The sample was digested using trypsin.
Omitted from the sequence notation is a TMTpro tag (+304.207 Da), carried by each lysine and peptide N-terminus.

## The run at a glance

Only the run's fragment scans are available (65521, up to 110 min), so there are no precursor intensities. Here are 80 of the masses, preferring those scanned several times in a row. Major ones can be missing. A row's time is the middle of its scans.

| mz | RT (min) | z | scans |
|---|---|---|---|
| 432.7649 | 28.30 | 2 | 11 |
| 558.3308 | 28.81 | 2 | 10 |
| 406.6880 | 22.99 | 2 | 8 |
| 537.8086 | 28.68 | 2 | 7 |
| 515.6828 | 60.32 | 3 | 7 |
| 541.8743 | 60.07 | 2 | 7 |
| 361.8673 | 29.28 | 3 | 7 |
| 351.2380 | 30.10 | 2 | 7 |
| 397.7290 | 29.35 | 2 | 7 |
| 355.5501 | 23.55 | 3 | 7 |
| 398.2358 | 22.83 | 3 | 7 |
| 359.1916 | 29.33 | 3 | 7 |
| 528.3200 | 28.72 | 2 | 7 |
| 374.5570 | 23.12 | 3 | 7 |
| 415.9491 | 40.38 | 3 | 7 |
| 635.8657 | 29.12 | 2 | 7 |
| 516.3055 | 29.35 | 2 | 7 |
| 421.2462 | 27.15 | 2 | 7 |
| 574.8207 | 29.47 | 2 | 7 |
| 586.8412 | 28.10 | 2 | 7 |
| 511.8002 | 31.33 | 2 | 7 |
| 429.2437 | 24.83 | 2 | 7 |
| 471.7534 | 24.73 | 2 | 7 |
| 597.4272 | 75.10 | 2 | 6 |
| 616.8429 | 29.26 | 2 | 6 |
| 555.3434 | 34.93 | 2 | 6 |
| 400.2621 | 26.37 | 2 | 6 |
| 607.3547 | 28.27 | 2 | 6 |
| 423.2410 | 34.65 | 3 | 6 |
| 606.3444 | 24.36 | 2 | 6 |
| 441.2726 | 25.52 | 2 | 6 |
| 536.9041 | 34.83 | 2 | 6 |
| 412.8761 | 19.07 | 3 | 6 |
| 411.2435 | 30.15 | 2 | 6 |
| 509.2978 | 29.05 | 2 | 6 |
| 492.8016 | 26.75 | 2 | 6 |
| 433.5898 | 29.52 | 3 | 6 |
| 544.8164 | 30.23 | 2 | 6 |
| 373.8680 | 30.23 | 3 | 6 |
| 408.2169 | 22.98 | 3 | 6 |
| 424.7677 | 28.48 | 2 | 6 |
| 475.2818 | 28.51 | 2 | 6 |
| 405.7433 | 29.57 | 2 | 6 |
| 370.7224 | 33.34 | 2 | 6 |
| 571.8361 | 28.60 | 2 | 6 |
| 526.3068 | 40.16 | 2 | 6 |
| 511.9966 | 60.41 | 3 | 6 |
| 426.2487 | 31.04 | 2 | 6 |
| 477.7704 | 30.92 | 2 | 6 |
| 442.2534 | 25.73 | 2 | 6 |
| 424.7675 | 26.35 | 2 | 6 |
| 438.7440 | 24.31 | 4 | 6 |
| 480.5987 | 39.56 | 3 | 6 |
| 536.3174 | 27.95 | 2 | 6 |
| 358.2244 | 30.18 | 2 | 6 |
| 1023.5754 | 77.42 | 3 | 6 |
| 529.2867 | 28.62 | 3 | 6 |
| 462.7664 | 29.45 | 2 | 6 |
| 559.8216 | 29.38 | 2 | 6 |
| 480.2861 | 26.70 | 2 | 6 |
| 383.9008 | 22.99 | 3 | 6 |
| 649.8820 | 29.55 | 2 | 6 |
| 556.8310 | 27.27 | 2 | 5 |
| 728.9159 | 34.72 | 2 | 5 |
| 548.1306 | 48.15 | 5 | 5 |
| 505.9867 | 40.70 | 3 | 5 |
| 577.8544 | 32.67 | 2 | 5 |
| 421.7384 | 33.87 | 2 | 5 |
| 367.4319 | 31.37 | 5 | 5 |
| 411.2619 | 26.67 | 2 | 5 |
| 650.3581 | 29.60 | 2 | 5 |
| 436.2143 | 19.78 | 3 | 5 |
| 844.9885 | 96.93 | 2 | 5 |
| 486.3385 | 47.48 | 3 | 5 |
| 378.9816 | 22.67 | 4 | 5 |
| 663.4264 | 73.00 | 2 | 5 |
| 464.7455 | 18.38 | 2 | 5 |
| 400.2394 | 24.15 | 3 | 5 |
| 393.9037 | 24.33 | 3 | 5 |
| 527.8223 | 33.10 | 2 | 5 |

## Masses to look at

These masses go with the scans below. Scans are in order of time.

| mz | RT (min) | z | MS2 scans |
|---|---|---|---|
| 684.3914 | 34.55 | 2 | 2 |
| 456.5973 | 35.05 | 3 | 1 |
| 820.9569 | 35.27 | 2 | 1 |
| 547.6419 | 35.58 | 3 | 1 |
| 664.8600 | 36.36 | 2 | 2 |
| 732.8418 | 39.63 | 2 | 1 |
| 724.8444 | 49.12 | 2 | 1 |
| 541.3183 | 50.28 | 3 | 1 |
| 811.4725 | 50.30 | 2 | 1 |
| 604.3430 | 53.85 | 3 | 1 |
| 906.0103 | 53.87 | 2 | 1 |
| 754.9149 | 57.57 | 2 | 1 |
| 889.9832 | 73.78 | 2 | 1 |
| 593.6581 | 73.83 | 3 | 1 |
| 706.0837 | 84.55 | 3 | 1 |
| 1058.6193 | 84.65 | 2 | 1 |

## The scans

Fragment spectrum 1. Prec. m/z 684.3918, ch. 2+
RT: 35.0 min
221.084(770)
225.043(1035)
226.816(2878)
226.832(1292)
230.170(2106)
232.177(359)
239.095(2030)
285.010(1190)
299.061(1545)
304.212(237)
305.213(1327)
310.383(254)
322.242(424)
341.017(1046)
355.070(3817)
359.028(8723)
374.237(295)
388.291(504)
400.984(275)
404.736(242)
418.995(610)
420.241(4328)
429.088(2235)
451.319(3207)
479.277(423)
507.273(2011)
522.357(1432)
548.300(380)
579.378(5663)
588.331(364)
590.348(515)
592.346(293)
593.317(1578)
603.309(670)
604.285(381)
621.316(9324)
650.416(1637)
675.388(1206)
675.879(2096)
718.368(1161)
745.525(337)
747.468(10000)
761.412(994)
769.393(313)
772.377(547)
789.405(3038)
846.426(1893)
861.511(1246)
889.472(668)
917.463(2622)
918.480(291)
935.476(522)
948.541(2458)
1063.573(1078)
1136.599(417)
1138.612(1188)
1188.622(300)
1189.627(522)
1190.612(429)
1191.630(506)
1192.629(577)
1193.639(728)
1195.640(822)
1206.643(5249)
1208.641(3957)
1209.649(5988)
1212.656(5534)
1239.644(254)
Proposed peptides:
1) DSNPAGAK (near certain, 99%)
Peaks accounted for:
tag ion: 305.213
y5(2+): 374.237
b1: 420.241
y1: 451.319
a2: 479.277
b2: 507.273
y2: 522.357
y3: 579.378
a3: 593.317
b3-18: 603.309
b3-17: 604.285
b3: 621.316
y4: 650.416
precursor-18(2+): 675.388
precursor-17(2+): 675.879
b4: 718.368
y5: 747.468
a5: 761.412
b5-17: 772.377
b5: 789.405
b6: 846.426
y6: 861.511
a7: 889.472
b7: 917.463
y7: 948.541

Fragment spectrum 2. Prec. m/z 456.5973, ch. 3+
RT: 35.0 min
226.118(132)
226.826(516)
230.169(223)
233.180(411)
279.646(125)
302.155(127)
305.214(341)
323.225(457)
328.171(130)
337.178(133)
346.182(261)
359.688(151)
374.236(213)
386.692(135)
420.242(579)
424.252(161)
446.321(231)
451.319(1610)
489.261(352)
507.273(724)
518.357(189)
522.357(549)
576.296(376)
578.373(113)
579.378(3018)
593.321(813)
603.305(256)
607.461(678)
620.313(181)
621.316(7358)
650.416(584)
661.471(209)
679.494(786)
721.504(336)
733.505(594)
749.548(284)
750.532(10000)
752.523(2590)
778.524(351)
The same neutral mass as scan 1, in a different charge state and at about the same time. Shared peaks include scan 1's b1, b2, b3, y1, y2, y3, y4 and y5(2+).
Proposed peptides:
1) DSNPAGAK (near certain, 99%)
Peaks accounted for:
internal-PAG: 226.118
tag ion: 305.214
y5(2+): 374.236
b1: 420.242
y1: 451.319
b2-18: 489.261
b2: 507.273
y2: 522.357
y3: 579.378
a3: 593.321
b3-18: 603.305
b3: 621.316
y4: 650.416

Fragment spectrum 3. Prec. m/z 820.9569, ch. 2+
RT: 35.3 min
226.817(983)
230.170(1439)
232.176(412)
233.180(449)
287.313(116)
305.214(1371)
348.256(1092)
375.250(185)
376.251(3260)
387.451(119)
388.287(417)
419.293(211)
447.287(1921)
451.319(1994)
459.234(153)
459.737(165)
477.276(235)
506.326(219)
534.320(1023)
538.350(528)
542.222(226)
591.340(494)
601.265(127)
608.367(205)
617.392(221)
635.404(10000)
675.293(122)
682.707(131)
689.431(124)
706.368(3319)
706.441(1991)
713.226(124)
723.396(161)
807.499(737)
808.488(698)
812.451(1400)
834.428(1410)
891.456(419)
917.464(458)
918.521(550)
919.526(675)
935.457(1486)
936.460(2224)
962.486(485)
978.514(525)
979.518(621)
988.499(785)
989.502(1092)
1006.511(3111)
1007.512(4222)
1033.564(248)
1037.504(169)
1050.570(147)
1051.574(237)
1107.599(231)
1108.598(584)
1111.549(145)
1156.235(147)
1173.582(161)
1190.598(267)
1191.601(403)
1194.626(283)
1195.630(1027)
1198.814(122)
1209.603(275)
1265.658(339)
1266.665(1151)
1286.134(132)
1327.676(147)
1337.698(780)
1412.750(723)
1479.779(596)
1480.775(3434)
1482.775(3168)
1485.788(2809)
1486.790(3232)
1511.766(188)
Proposed peptides:
1) AASGDQTAPSK (near certain, 99%)
Peaks accounted for:
tag ion: 305.214
a1: 348.256
b1: 376.251
a2: 419.293
b2: 447.287
y1: 451.319
a3: 506.326
b3: 534.320
y2: 538.350
b4: 591.340
y3-18: 617.392
y3: 635.404
b5: 706.368
y4: 706.441
precursor-17(2+): 812.451
b6: 834.428
b7-18: 917.464
y6-17: 918.521
a8: 978.514
a8 13C: 979.518
b8-18: 988.499
b8: 1006.511
y7: 1050.570
y8: 1107.599
b10: 1190.598
y9: 1194.626
y10: 1265.658

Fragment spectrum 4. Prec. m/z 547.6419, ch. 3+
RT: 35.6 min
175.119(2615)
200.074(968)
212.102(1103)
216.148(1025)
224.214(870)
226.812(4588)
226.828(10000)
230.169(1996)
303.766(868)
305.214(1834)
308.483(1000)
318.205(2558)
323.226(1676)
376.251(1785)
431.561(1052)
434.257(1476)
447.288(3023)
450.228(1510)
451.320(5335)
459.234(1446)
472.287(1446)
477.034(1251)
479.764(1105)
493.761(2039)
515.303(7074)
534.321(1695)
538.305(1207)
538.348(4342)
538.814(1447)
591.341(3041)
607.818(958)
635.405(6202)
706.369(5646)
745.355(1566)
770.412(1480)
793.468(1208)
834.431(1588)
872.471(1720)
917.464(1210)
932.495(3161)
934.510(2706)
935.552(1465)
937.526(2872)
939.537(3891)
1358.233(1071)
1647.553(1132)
The same neutral mass as scan 3, in a different charge state and at about the same time. The peaks in common include that scan's b2, b3, b4, b5, b6, y1, y2 and y3.
Proposed peptides:
1) AASGDQTAPSK (near certain, 99%)
Peaks accounted for:
tag ion: 305.214
y3(2+): 318.205
b1: 376.251
b2: 447.288
y1: 451.320
b3: 534.321
y2: 538.348
b4: 591.341
y3: 635.405
b5: 706.369
b6: 834.431
b7-18: 917.464
y6: 935.552

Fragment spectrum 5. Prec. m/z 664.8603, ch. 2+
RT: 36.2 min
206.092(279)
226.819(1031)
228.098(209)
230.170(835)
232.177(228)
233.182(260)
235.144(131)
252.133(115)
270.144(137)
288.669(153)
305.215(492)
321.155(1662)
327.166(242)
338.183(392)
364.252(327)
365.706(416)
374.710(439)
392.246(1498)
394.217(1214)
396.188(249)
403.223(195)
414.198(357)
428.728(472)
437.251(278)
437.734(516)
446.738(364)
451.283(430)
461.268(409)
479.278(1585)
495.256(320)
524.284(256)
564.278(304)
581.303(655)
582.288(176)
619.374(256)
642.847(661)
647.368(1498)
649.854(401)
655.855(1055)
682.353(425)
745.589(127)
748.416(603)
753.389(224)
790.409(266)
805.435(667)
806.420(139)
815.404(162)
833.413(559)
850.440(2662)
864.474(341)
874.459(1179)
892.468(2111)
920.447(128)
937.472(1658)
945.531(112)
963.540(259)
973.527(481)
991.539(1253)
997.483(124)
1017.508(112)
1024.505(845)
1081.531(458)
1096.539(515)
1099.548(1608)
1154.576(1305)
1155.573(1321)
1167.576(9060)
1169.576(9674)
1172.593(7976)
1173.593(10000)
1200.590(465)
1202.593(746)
Proposed peptides:
1) SSPATGSVYR (near certain, 99%)
Peaks accounted for:
internal-PAT-18: 252.133
internal-PAT: 270.144
tag ion: 305.215
y2-17: 321.155
internal-PATG: 327.166
y2: 338.183
a1: 364.252
b1: 392.246
internal-PATGS: 414.198
y3: 437.251
a2: 451.283
b2-18: 461.268
b2: 479.278
y4: 524.284
y5-17: 564.278
y5: 581.303
a4: 619.374
b4: 647.368
precursor-18(2+): 655.855
y6: 682.353
b5: 748.416
y7: 753.389
b6: 805.435
y8-17: 833.413
y8: 850.440
a7: 864.474
b7-18: 874.459
b7: 892.468
y9-17: 920.447
y9: 937.472
a8: 963.540
b8-18: 973.527
b8: 991.539

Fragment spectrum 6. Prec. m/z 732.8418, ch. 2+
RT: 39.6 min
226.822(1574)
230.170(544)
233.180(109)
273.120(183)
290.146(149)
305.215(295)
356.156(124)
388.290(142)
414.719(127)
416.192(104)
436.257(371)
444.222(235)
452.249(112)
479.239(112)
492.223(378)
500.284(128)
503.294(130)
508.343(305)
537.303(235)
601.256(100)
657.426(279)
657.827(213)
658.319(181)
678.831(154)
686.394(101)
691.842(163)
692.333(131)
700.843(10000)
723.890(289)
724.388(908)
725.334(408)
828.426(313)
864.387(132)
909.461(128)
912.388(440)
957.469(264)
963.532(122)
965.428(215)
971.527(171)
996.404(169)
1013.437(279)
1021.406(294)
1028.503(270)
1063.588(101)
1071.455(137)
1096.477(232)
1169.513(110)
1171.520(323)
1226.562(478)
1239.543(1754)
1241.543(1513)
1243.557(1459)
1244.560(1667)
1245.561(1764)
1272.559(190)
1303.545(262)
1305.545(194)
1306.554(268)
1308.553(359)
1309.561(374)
Proposed peptides:
1) MTYQEAM[Oxidation]DR (very likely, 90%)
Peaks accounted for:
y2-17: 273.120
y2: 290.146
tag ion: 305.215
b1: 436.257
y4-64: 444.222
b2: 537.303
precursor-64(2+): 700.843
b4: 828.426
y7-64: 864.387
b5: 957.469
y8-64: 965.428
b6: 1028.503
b8-64: 1226.562
b8-18: 1272.559

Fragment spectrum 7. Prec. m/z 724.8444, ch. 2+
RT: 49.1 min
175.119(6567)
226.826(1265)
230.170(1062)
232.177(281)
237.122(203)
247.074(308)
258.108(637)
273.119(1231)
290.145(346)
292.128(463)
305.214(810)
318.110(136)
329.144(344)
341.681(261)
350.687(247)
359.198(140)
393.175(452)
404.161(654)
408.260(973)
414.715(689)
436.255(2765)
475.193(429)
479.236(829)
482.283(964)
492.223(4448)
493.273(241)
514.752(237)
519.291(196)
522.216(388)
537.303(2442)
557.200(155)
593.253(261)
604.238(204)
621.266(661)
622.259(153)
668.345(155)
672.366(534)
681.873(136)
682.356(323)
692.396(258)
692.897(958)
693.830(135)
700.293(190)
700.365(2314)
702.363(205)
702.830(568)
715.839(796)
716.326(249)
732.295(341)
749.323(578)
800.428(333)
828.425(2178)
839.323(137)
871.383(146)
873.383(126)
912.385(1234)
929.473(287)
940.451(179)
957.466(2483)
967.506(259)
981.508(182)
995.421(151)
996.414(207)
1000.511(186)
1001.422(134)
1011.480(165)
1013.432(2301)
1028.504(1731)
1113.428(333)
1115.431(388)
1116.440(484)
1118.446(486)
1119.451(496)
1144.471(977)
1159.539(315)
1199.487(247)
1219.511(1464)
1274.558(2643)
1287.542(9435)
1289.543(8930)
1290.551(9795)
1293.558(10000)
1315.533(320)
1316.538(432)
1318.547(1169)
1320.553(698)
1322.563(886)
Against scan 6, the neutral mass is about 15.99 Da lighter. Recurring here: scan 6's b1, b2, b4, b5, b6 and y2.
Proposed peptides:
1) MTYQEAMDR (near certain, 99%)
Peaks accounted for:
y1: 175.119
y2-17: 273.119
y2: 290.145
tag ion: 305.214
internal-AMD: 318.110
internal-QEA: 329.144
internal-TYQ: 393.175
y3-17: 404.161
a1: 408.260
b1: 436.255
y4-17: 475.193
y4: 492.223
b2-18: 519.291
internal-TYQE: 522.216
b2: 537.303
y5-17: 604.238
y5: 621.266
a3: 672.366
b3-18: 682.356
b3: 700.365
precursor-18(2+): 715.839
precursor-17(2+): 716.326
y6-17: 732.295
y6: 749.323
a4: 800.428
b4: 828.425
y7: 912.385
a5: 929.473
b5: 957.466
y8-18: 995.421
y8-17: 996.414
a6: 1000.511
b6-17: 1011.480
y8: 1013.432
b6: 1028.504
b7: 1159.539
b8: 1274.558

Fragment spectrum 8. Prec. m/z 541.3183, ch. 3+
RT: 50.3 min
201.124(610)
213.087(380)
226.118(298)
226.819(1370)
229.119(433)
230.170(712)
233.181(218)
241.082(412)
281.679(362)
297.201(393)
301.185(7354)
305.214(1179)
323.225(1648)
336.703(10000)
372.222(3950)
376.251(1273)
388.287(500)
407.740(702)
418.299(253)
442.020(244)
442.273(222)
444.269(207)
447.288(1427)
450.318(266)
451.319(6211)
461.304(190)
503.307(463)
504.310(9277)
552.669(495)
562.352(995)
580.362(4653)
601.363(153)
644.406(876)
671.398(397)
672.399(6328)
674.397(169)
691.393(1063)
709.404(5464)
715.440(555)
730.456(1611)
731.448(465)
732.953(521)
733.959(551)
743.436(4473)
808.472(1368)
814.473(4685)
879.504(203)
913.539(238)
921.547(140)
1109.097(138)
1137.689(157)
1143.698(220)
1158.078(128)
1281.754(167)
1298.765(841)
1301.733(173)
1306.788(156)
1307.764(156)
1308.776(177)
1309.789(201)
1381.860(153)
Proposed peptides:
1) AAGPAAAVEEK (near certain, 99%)
Peaks accounted for:
internal-VE-28: 201.124
internal-AGP: 226.118
internal-VE: 229.119
y2-18(2+): 281.679
tag ion: 305.214
b1: 376.251
b2: 447.288
y1: 451.319
b3: 504.310
y2-18: 562.352
y2: 580.362
b4: 601.363
a5: 644.406
b5: 672.399
y3-18: 691.393
y3: 709.404
a6: 715.440
b6: 743.436
y4: 808.472
b7: 814.473
y5: 879.504
b8: 913.539

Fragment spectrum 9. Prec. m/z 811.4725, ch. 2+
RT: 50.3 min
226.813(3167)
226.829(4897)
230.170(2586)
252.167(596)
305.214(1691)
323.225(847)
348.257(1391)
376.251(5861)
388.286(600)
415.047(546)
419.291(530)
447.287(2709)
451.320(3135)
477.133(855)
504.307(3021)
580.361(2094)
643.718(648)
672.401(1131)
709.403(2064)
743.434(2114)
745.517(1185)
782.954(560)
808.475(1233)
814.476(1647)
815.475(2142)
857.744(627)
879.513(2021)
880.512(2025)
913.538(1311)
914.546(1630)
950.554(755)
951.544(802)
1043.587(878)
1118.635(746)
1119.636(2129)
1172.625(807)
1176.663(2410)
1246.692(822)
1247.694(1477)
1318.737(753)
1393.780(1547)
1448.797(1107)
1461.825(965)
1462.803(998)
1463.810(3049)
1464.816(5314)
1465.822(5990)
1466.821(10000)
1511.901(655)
Same neutral mass as scan 8, in a different charge state and at about the same time. The peaks in common include scan 8's b6, b7, b8, y1, y2, y3, y4 and y5.
Proposed peptides:
1) AAGPAAAVEEK (near certain, 99%)
Peaks accounted for:
tag ion: 305.214
a1: 348.257
b1: 376.251
a2: 419.291
b2: 447.287
y1: 451.320
b3: 504.307
y2: 580.361
b5: 672.401
y3: 709.403
b6: 743.434
y4: 808.475
b7: 814.476
y5: 879.513
y5 13C: 880.512
b8: 913.538
y6: 950.554
y8: 1118.635
y10: 1246.692

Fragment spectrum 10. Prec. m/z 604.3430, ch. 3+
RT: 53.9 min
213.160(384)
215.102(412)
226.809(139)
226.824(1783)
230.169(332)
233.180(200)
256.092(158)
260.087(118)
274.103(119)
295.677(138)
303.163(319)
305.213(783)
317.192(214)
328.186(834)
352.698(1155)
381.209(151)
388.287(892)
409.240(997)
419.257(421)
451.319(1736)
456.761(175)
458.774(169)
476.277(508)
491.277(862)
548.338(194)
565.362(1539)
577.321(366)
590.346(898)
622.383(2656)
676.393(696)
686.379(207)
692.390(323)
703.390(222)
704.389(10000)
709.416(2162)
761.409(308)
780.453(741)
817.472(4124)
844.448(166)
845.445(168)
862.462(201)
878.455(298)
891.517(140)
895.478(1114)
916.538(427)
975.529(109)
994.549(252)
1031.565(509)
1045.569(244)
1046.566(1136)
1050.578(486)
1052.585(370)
Proposed peptides:
1) NGEVLVDASGNK (near certain, 99%)
Peaks accounted for:
internal-VL: 213.160
internal-VD: 215.102
internal-DAS-18: 256.092
internal-DAS: 274.103
tag ion: 305.213
internal-LVD: 328.186
b1: 419.257
y1: 451.319
b2: 476.277
y2-17: 548.338
y2: 565.362
a3: 577.321
y3: 622.383
a4: 676.393
b4-18: 686.379
y4-17: 692.390
b4: 704.389
y4: 709.416
y5: 780.453
b5: 817.472
y6-17: 878.455
y6: 895.478
b6: 916.538
y7: 994.549
b7: 1031.565

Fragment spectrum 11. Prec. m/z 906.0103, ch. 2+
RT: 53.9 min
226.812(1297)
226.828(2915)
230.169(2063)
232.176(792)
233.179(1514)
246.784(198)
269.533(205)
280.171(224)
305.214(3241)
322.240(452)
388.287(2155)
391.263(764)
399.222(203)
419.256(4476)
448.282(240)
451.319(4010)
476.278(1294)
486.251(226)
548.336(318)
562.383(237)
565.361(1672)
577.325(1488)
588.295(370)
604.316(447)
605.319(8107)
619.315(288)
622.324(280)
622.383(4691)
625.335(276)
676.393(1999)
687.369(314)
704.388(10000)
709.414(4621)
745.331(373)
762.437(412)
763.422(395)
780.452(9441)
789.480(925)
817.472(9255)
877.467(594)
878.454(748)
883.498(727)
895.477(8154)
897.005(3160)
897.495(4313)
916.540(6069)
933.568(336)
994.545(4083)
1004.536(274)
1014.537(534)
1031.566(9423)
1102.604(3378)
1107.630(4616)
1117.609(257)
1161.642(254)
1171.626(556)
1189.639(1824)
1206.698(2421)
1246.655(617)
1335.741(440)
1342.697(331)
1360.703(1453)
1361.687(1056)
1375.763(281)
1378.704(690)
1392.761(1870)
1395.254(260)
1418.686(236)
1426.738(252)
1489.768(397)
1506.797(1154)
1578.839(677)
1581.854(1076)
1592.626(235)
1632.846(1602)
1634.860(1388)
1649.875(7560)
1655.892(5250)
The same neutral mass as scan 10, at another charge and at about the same time. The peaks in common include scan 10's b7, y1, y2, y3, y4, y5, y6 and y7.
Proposed peptides:
1) NGEVLVDASGNK (near certain, 99%)
Peaks accounted for:
tag ion: 305.214
a1: 391.263
internal-GEVL: 399.222
b1: 419.256
a2: 448.282
y1: 451.319
b2: 476.278
y2-17: 548.336
y2: 565.361
a3: 577.325
b3-17: 588.295
b3: 605.319
y3: 622.383
a4: 676.393
b4: 704.388
y4: 709.414
y5-18: 762.437
y5-17: 763.422
y5: 780.452
a5: 789.480
b5: 817.472
y6-18: 877.467
y6-17: 878.454
y6: 895.477
precursor-18(2+): 897.005
precursor-17(2+): 897.495
b6: 916.540
y7: 994.545
b7-17: 1014.537
b7: 1031.566
b8: 1102.604
y8: 1107.630
a9: 1161.642
b9-18: 1171.626
b9: 1189.639
y9: 1206.698
b10: 1246.655
y10: 1335.741
b11-18: 1342.697
b11: 1360.703
y11: 1392.761

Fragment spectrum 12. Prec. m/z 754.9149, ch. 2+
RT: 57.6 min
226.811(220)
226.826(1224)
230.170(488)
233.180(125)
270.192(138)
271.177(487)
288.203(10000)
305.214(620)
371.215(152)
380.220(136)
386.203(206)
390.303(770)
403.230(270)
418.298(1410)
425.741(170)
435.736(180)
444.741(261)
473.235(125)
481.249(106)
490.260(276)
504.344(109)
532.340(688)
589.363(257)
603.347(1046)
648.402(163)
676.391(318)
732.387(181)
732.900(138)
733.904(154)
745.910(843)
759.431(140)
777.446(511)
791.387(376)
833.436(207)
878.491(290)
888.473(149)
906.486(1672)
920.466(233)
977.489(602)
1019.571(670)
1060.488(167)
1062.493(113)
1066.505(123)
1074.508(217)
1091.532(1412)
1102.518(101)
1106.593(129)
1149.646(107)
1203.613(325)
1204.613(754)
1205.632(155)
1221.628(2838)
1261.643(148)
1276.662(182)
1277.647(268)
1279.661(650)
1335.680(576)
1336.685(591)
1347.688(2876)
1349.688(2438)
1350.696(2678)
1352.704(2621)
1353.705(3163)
Proposed peptides:
1) LNGSTEISDLR (toss-up, 50%)
2) INGSTEISDLR (toss-up, 50%)
The sequence fits with Ile and with Leu.
Peaks accounted for under the best match:
y2-18: 270.192
y2-17: 271.177
y2: 288.203
tag ion: 305.214
y3-17: 386.203
a1: 390.303
y3: 403.230
b1: 418.298
y4-17: 473.235
y4: 490.260
a2: 504.344
b2: 532.340
b3: 589.363
y5: 603.347
a4: 648.402
b4: 676.391
y6: 732.387
precursor-18(2+): 745.910
b5-18: 759.431
b5: 777.446
y7: 833.436
a6: 878.491
b6-18: 888.473
b6: 906.486
y8: 920.466
y9: 977.489
b7: 1019.571
y10-17: 1074.508
y10: 1091.532
b8: 1106.593
b9-18: 1203.613
b9-17: 1204.613
b9: 1221.628

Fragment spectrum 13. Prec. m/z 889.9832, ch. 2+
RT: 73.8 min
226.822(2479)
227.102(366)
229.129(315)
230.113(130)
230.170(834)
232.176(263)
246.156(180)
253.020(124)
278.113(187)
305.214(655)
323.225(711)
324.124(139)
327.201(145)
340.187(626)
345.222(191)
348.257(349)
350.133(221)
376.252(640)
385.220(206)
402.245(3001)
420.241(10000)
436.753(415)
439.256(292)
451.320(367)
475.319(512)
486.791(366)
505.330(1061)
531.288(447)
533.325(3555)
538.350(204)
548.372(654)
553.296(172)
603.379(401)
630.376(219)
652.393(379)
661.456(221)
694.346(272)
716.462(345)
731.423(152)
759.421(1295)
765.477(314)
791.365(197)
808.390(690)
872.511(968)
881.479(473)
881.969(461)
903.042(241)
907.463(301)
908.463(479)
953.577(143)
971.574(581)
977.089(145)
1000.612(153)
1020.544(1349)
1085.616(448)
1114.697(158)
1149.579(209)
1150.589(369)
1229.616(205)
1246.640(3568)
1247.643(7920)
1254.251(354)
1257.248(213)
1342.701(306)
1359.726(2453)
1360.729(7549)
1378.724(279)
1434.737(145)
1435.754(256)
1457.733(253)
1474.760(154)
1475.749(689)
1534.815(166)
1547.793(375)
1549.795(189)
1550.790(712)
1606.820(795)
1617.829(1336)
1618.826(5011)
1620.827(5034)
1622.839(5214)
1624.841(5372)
Proposed peptides:
1) DIPELVNYEGVAR (near certain, 99%)
Peaks accounted for:
y2-17: 229.129
y2: 246.156
tag ion: 305.214
internal-LVN: 327.201
internal-IPE: 340.187
y3: 345.222
internal-YEG: 350.133
y4-17: 385.220
y4: 402.245
b1: 420.241
internal-PELV: 439.256
a2: 505.330
y5: 531.288
b2: 533.325
internal-PELVN: 553.296
b3: 630.376
y6: 694.346
a4: 731.423
b4: 759.421
y7-17: 791.365
y7: 808.390
b5: 872.511
precursor-17(2+): 881.479
y8: 907.463
b6: 971.574
y9: 1020.544
b7: 1085.616
y10: 1149.579
y11-17: 1229.616
y11: 1246.640
y12-17: 1342.701
y12: 1359.726
b10: 1434.737

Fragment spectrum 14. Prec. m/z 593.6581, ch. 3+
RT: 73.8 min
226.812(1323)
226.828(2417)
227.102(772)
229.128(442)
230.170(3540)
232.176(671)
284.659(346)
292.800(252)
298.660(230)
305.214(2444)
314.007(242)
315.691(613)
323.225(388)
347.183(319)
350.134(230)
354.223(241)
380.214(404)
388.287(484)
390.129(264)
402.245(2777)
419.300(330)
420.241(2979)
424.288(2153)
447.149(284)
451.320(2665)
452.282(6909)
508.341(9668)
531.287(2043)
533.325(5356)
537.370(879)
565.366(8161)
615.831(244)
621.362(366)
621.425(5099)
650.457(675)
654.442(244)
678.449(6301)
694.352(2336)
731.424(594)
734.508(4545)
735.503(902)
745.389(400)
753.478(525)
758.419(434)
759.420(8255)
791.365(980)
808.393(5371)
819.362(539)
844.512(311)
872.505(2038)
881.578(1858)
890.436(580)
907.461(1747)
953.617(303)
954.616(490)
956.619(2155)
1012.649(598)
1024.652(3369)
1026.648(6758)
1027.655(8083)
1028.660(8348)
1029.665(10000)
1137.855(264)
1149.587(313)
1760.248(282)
The same neutral mass as scan 13, at another charge and at about the same time. Shared peaks include scan 13's b4, b5, y4, y5, y6, y7, y8 and y10.
Proposed peptides:
1) DIPELVNYEGVAR (near certain, 99%)
Peaks accounted for:
y2-17: 229.128
tag ion: 305.214
internal-YEG: 350.134
y4: 402.245
b1: 420.241
y5: 531.287
b2: 533.325
y6: 694.352
a4: 731.424
b4: 759.420
y7-17: 791.365
y7: 808.393
a5: 844.512
b5: 872.505
y8-17: 890.436
y8: 907.461
y10: 1149.587

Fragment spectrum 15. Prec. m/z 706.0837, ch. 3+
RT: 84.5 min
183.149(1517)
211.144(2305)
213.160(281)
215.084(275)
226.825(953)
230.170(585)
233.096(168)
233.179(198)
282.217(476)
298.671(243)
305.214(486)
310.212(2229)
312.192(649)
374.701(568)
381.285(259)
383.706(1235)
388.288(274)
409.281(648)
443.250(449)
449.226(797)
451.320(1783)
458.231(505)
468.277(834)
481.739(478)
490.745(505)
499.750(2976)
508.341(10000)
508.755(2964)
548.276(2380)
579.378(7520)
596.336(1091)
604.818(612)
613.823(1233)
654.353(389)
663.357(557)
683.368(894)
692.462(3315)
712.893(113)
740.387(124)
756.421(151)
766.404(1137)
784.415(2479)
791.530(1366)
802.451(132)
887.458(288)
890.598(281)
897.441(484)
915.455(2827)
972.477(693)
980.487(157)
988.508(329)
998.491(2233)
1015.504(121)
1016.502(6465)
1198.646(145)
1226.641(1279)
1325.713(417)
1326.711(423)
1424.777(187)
Proposed peptides:
1) YQSTMTPLVVIAGK (near certain, 99%)
Peaks accounted for:
internal-PL-28: 183.149
internal-PL: 211.144
internal-LV: 213.160
internal-TM-18: 215.084
internal-TM: 233.096
tag ion: 305.214
internal-PLV: 310.212
internal-TPL: 312.192
internal-PLVV: 409.281
y1: 451.320
b1: 468.277
y2: 508.341
y3: 579.378
b2: 596.336
b3: 683.368
y4: 692.462
a4: 756.421
b4-18: 766.404
b4: 784.415
y5: 791.530
a5: 887.458
y6: 890.598
b5-18: 897.441
b5: 915.455
a6: 988.508
b6-18: 998.491
b6: 1016.502
a8: 1198.646
b8: 1226.641
b9: 1325.713
b9 13C: 1326.711
b10: 1424.777

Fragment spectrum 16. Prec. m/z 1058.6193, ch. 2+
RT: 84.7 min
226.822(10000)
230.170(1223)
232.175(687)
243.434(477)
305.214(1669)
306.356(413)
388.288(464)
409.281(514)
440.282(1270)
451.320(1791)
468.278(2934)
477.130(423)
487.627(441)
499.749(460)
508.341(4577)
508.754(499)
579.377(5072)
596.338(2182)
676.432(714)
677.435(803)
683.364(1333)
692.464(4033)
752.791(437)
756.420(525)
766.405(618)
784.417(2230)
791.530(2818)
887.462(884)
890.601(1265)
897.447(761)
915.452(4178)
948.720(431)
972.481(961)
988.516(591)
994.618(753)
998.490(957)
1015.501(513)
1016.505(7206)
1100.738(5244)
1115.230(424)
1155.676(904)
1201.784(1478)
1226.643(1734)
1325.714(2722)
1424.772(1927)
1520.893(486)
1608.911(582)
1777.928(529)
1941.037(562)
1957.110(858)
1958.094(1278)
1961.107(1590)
Same neutral mass as scan 15, in a different charge state and at about the same time. Shared peaks include scan 15's b9, b10, y1, y2, y3, y4, y5 and y6.
Proposed peptides:
1) YQSTMTPLVVIAGK (near certain, 99%)
Peaks accounted for:
tag ion: 305.214
internal-PLVV: 409.281
a1: 440.282
y1: 451.320
b1: 468.278
y2: 508.341
y3: 579.377
b2: 596.338
b3: 683.364
y4: 692.464
a4: 756.420
b4-18: 766.405
b4: 784.417
y5: 791.530
a5: 887.462
y6: 890.601
b5-18: 897.447
b5: 915.452
a6: 988.516
b6-18: 998.490
b6: 1016.505
y8: 1100.738
y9: 1201.784
b8: 1226.643
b9: 1325.714
b10: 1424.772
y12: 1520.893
b12: 1608.911

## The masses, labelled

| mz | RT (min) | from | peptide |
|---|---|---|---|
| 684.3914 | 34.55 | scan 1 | DSNPAGAK |
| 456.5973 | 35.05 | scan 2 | DSNPAGAK |
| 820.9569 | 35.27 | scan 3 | AASGDQTAPSK |
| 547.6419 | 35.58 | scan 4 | AASGDQTAPSK |
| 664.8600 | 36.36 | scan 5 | SSPATGSVYR |
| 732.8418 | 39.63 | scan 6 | MTYQEAM[Oxidation]DR |
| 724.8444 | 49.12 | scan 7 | MTYQEAMDR |
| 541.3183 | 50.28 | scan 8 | AAGPAAAVEEK |
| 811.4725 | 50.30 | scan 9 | AAGPAAAVEEK |
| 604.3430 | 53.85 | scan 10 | NGEVLVDASGNK |
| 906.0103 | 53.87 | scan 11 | NGEVLVDASGNK |
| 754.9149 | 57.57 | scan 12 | LNGSTEISDLR (I or L uncertain) |
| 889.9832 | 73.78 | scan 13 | DIPELVNYEGVAR |
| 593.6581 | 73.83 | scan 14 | DIPELVNYEGVAR |
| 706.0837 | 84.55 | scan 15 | YQSTMTPLVVIAGK |
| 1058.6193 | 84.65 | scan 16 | YQSTMTPLVVIAGK |